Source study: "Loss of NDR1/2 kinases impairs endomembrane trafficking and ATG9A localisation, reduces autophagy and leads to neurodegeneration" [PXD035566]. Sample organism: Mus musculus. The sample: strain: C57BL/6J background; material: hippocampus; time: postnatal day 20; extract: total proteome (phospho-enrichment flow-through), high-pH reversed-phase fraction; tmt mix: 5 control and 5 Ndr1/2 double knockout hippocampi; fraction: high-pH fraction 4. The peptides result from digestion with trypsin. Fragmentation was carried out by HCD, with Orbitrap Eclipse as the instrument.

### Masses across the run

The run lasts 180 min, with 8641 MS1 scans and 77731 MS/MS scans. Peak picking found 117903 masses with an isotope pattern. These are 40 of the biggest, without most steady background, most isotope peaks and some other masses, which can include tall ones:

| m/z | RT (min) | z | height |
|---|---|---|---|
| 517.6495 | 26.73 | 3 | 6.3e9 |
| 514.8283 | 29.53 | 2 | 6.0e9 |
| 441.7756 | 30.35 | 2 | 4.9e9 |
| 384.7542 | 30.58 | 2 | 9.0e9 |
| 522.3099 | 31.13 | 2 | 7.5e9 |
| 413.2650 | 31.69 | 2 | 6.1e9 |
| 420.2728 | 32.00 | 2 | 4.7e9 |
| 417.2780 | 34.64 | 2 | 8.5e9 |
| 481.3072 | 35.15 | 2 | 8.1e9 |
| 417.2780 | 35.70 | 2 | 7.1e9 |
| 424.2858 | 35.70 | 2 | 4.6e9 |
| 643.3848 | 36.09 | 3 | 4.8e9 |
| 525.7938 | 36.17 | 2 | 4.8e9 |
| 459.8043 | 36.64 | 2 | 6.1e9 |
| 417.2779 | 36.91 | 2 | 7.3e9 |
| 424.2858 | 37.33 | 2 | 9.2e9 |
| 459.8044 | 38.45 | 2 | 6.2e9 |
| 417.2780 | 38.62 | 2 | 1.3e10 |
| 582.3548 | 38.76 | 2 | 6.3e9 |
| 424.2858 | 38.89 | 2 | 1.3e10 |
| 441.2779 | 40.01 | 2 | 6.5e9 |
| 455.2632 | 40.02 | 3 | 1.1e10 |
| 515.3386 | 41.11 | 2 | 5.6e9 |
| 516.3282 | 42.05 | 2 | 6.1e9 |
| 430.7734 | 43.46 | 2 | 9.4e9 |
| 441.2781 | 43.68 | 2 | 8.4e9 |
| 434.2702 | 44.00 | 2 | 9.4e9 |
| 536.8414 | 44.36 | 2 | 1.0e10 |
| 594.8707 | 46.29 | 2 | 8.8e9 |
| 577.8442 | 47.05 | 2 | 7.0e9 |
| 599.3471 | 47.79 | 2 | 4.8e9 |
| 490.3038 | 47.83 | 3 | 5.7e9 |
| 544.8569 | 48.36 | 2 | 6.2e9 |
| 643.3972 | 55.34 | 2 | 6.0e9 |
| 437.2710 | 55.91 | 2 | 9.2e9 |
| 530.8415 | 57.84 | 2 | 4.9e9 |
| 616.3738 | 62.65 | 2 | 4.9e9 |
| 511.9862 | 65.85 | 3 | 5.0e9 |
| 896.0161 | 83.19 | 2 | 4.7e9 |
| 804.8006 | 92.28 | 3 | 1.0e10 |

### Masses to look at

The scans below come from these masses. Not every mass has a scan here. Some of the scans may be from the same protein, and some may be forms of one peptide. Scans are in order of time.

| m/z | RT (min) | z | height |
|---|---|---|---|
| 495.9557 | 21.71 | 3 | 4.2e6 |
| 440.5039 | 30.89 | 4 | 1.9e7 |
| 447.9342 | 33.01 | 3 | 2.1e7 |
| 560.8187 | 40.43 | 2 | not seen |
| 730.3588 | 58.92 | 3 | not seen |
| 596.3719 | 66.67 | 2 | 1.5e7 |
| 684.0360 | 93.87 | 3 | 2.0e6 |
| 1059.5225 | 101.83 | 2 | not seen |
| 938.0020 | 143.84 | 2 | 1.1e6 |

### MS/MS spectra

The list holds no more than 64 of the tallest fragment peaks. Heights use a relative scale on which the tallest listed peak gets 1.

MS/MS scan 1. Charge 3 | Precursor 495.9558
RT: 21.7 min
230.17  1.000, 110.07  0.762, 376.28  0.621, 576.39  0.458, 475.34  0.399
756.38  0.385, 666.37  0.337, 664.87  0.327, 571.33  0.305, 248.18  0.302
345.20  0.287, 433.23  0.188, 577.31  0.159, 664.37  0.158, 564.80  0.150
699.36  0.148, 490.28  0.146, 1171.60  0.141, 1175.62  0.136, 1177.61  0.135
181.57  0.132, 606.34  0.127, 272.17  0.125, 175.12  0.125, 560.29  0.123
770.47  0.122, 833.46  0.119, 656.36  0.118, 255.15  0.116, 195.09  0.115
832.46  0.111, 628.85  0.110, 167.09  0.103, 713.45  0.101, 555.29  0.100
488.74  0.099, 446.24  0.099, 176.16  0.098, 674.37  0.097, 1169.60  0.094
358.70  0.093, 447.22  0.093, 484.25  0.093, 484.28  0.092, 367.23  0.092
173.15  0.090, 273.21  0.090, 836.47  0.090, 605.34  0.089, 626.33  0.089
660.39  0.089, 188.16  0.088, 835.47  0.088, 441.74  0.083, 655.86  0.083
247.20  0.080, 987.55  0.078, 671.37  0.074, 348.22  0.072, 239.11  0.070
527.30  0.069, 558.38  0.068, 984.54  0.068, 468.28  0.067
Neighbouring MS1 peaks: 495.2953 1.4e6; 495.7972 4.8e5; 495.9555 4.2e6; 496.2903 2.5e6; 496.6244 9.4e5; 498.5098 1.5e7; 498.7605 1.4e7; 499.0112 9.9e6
Annotation: 376.28: y1+ +K[+229.1629], 475.34: y2+ +V, 576.39: y3+ +T, 713.45: y4+ +H, 770.47: y5+ +G, 571.33: y8++ +TNR, 345.20: b1+ +[+229.1629]-D, 446.24: b2+ +T, 560.29: b3+ +N, 358.70: b4++ +R, 558.38: y3-H2O+, 348.22: y4-H2O++, 699.36: b4-NH3+, 756.38: b5-NH3+, 447.22: b6-NH3++, 490.28: p-NH3+++, 110.07: imm. H, 230.17: intact tag
First choice: [+229.1629]-DTNRGHTVK[+229.1629]
P(correct): 0.99

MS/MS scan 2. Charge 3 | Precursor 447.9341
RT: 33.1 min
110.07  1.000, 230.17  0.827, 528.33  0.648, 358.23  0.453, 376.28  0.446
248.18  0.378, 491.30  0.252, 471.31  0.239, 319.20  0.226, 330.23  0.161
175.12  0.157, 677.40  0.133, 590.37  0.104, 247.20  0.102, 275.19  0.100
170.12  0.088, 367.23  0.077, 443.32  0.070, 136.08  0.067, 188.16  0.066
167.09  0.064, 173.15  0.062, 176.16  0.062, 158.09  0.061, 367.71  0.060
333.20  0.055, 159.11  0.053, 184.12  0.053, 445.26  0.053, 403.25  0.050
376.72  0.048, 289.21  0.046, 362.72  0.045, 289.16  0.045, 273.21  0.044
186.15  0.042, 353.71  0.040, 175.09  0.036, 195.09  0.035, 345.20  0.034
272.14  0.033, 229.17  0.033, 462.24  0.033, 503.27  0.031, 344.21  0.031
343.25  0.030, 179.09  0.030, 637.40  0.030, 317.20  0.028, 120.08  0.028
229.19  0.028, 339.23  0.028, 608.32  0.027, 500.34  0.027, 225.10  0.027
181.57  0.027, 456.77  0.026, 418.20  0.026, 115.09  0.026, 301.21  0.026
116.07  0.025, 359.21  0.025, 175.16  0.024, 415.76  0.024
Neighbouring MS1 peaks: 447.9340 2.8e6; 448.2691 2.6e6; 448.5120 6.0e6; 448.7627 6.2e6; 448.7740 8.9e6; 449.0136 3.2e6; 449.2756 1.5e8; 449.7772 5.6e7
Annotation: 376.28: y1+ +K[+229.1629], 491.30: y2+ +D, 590.37: y3+ +V, 677.40: y4+ +S, 358.23: b1+ +[+229.1629]-Q, 471.31: b2+ +L, 528.33: b3+ +G, 333.20: b4++ +H, 376.72: b5++ +S, 367.71: b5-H2O++, 330.23: a1+, 443.32: a2+, 500.34: a3+, 167.09: int GH-CO, 195.09: int GH, 225.10: int HS, 110.07: imm. H, 230.17: intact tag
First choice: [+229.1629]-QLGHSVDK[+229.1629]
P(correct): 0.99

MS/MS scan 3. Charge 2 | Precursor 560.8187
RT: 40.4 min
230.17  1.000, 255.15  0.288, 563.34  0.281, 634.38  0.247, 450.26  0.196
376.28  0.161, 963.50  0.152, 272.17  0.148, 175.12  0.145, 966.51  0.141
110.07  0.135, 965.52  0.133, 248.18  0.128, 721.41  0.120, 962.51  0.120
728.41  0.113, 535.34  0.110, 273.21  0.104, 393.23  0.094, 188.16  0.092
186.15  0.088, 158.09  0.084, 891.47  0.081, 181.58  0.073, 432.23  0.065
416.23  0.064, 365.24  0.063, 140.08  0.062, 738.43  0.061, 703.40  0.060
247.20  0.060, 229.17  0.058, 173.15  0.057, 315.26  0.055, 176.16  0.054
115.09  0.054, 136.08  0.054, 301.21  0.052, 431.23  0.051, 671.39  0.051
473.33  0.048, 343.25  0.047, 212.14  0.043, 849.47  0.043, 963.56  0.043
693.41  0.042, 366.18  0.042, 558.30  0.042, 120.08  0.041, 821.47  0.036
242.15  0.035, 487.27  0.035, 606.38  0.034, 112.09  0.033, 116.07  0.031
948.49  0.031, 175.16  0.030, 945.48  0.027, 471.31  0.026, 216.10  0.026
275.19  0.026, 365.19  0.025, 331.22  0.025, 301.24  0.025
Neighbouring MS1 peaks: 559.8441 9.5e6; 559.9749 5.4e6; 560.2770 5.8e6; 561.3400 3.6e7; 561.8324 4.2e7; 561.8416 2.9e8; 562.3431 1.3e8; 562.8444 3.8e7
Annotation: 175.12: y1+ +R, 272.17: y2+ +P, 487.27: y4+ +SQ, 558.30: y5+ +A, 671.39: y6+ +L, 728.41: y7+ +G, 393.23: b1+ +[+229.1629]-Y, 450.26: b2+ +G, 563.34: b3+ +L, 634.38: b4+ +A, 721.41: b5+ +S, 849.47: b6+ +Q, 158.09: y1-NH3+, 255.15: y2-NH3+, 703.40: b5-H2O+, 365.24: a1+, 535.34: a3+, 606.38: a4+, 693.41: a5+, 821.47: a6+, 242.15: int GLA, 112.09: imm. R-NH3, 136.08: imm. Y, 230.17: intact tag
First choice: [+229.1629]-YGLASQPR
P(correct): 0.99

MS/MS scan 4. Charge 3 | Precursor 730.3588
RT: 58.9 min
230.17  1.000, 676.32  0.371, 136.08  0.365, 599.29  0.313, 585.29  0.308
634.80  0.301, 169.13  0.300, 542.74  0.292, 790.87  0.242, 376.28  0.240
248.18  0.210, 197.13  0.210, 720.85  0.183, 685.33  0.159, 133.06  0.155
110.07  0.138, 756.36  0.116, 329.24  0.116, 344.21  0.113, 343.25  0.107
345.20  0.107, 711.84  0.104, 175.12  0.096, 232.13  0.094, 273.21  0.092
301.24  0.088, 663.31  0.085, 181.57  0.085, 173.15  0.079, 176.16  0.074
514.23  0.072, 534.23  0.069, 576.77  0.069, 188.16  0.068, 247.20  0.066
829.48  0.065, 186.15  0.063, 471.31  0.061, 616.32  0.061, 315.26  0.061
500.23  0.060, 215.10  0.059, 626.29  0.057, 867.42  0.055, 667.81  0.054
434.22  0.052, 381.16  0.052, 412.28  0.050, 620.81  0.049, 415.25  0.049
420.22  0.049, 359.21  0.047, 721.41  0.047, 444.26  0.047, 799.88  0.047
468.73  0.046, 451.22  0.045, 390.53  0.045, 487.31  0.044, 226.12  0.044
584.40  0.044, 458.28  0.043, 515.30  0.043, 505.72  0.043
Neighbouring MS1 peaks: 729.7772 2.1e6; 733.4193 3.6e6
Annotation: 133.06: y1+ +N, 232.13: y2+ +V, 345.20: b1+ +[+229.1629]-D, 616.32: b3+ +RD, 867.42: b5+ +NH, 434.22: b5++, 514.23: b6++ +C[+57.0215], 542.74: b7++ +G, 599.29: b8++ +L, 634.80: b9++ +A, 685.33: b10++ +T, 720.85: b11++ +A, 756.36: b12++ +A, 799.88: b13++ +S, 215.10: y2-NH3+, 505.72: b6-NH3++, 534.23: b7-NH3++, 626.29: b9-NH3++, 676.32: b10-H2O++, 711.84: b11-H2O++, 790.87: b13-H2O++, 169.13: int PV-CO, 197.13: int PV, 110.07: imm. H, 136.08: imm. Y, 230.17: intact tag
First choice: [+229.1629]-DRDNHC[+57.0215]GLATAASYPVVN
P(correct): 0.99

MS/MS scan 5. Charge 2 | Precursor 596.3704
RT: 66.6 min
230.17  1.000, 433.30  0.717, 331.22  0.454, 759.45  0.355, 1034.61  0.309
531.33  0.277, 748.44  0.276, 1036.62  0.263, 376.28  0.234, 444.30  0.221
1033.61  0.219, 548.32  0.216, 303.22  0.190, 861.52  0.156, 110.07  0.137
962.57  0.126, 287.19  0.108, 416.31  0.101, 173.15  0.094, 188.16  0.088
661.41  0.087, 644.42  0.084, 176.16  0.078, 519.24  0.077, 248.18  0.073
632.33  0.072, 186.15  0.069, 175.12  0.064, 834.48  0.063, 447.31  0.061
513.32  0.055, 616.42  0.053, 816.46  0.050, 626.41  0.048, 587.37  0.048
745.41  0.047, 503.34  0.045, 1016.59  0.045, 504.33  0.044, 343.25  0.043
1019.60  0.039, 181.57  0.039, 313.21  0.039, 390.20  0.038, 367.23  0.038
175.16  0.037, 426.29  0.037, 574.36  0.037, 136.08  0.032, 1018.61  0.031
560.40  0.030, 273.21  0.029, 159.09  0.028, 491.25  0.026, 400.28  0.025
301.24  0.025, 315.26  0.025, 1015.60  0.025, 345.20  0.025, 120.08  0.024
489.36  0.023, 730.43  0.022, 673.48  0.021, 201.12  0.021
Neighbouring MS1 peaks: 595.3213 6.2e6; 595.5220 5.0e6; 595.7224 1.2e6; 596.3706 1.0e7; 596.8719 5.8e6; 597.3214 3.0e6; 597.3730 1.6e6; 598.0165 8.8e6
Annotation: 376.28: y1+ +K[+229.1629], 433.30: y2+ +G, 548.32: y3+ +D, 661.41: y4+ +I, 748.44: y5+ +S, 861.52: y6+ +I, 331.22: b1+ +[+229.1629]-T, 444.30: b2+ +I, 531.33: b3+ +S, 644.42: b4+ +I, 759.45: b5+ +D, 816.46: b6+ +G, 730.43: y5-H2O+, 426.29: b2-H2O+, 513.32: b3-H2O+, 626.41: b4-H2O+, 303.22: a1+, 416.31: a2+, 503.34: a3+, 616.42: a4+, 587.37: p-H2O++, 201.12: int IS, 230.17: intact tag
First choice: [+229.1629]-TISIDGK[+229.1629]
P(correct): 0.99

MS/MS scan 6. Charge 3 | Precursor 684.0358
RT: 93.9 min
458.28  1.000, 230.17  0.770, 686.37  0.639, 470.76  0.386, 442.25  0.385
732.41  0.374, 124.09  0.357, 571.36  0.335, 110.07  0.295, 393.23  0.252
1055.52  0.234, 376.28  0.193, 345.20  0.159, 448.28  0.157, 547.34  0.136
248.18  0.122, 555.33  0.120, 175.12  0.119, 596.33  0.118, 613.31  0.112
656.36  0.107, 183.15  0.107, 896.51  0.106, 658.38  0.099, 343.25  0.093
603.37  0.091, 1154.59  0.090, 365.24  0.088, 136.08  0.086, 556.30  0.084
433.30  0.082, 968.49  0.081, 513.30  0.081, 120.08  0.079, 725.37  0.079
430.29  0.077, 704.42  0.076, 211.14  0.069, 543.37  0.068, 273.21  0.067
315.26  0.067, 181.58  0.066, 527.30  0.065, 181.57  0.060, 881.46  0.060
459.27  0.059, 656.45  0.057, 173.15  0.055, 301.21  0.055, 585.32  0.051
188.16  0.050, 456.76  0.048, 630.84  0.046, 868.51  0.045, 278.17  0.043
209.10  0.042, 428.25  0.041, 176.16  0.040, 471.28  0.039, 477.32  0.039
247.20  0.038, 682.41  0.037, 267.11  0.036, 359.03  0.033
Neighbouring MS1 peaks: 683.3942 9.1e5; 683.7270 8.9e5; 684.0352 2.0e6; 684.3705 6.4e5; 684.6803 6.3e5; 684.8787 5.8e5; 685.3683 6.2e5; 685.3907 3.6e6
Annotation: 175.12: y1+ +R, 459.27: y4+ +GNL, 596.33: y5+ +H, 725.37: y6+ +E, 881.46: y8+ +GV, 968.49: y9+ +S, 1055.52: y10+ +S, 1154.59: y11+ +V, 345.20: b1+ +[+229.1629]-D, 458.28: b2+ +I, 555.33: b3+ +P, 686.37: b4+ +M, 896.51: b6+ +PL, 430.29: a2+, 658.38: a4+, 868.51: a6+, 110.07: imm. H, 230.17: intact tag
First choice: [+229.1629]-DIPMPLVSSGVEHGNLR
P(correct): 0.99

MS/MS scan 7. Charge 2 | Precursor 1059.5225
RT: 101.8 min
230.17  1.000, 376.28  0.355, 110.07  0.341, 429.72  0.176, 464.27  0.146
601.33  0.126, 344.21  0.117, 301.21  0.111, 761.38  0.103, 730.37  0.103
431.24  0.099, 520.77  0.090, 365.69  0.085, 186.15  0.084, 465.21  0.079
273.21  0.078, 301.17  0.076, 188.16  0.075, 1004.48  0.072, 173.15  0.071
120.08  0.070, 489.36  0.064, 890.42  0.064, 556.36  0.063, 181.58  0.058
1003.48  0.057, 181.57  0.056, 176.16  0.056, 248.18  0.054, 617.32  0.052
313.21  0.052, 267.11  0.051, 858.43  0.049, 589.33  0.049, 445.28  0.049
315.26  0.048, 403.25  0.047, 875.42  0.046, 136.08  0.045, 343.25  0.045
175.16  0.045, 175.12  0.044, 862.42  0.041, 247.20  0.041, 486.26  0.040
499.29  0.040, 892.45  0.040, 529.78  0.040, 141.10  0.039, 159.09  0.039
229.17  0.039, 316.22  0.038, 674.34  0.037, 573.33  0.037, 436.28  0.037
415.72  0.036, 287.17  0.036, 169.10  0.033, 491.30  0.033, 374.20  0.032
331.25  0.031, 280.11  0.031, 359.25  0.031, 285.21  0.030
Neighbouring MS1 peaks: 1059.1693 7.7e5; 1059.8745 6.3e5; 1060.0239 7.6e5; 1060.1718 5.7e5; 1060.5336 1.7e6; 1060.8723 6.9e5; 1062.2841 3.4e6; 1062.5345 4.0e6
Annotation: 376.28: y1+ +K[+229.1629], 489.36: y2+ +I, 344.21: b1+ +[+229.1629]-N, 431.24: b2+ +S, 617.32: b3+ +W, 674.34: b4+ +G, 761.38: b5+ +S, 890.42: b6+ +E, 359.25: y1-NH3+, 316.22: a1+, 403.25: a2+, 589.33: a3+, 862.42: a6+, 136.08: imm. Y, 159.09: imm. W, 230.17: intact tag
First choice: [+229.1629]-NSWGSEWGM[+15.9949]EGYIK[+229.1629]
P(correct): 0.99

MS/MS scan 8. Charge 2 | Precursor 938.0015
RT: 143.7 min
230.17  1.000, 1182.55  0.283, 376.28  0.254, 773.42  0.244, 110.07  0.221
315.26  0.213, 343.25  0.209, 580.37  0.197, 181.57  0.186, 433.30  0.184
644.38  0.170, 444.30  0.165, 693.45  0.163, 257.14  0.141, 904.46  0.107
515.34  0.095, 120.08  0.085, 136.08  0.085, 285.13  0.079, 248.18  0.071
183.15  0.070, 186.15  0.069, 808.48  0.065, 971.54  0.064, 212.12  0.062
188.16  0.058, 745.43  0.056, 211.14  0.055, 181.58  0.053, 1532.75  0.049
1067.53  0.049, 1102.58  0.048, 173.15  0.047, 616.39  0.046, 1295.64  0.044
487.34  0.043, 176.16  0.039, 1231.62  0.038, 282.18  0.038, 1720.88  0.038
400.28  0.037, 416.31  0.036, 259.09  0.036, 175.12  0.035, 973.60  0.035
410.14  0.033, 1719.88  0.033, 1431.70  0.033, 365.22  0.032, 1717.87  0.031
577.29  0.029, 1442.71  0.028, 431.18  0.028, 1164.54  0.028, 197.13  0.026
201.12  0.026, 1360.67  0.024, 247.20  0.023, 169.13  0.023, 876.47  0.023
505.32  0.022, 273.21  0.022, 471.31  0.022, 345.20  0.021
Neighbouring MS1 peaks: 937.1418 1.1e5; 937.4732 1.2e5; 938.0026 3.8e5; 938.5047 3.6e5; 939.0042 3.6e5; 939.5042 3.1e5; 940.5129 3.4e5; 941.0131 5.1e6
Annotation: 376.28: y1+ +K[+229.1629], 433.30: y2+ +G, 580.37: y3+ +F, 693.45: y4+ +I, 808.48: y5+ +D, 971.54: y6+ +Y, 1102.58: y7+ +M, 1231.62: y8+ +E, 1360.67: y9+ +E, 1431.70: y10+ +A, 1532.75: y11+ +T, 343.25: b1+ +[+229.1629]-I, 444.30: b2+ +T, 515.34: b3+ +A, 644.38: b4+ +E, 773.42: b5+ +E, 904.46: b6+ +M, 1067.53: b7+ +Y, 1182.55: b8+ +D, 1295.64: b9+ +I, 1442.71: b10+ +F, 1164.54: b8-H2O+, 315.26: a1+, 416.31: a2+, 487.34: a3+, 616.39: a4+, 745.43: a5+, 876.47: a6+, 259.09: int EE, 410.14: int MYD, 431.18: int TAEE, 120.08: imm. F, 136.08: imm. Y, 230.17: intact tag
First choice: [+229.1629]-ITAEEMYDIFGK[+229.1629]
P(correct): 0.99

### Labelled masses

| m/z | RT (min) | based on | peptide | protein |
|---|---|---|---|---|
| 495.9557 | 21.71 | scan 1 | [+229.1629]-DTNRGHTVK[+229.1629] | Elp3 |
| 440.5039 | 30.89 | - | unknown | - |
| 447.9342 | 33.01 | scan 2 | [+229.1629]-QLGHSVDK[+229.1629] | Elp3 |
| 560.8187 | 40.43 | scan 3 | [+229.1629]-YGLASQPR | Elp3 |
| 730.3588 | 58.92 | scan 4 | [+229.1629]-DRDNHC[+57.0215]GLATAASYPVVN | Ctsl |
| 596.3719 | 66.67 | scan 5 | [+229.1629]-TISIDGK[+229.1629] | Vps35l |
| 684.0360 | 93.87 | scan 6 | [+229.1629]-DIPMPLVSSGVEHGNLR | Elp3 |
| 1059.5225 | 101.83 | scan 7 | [+229.1629]-NSWGSEWGM[+15.9949]EGYIK[+229.1629] | Ctsl |
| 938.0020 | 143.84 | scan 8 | [+229.1629]-ITAEEMYDIFGK[+229.1629] | Sf3b6 |

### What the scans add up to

- Scans 1, 2, 3 and 6: 4 peptides of Elongator complex protein 3 (Elp3, Q9CZX0). These scans cover residues 49-56, 157-164, 257-265 and 368-384 of its 547 residues.
- Scans 4 and 7: 2 peptides of Procathepsin L (Ctsl, P06797). These scans cover residues 300-313 and 317-334 of its 334 residues.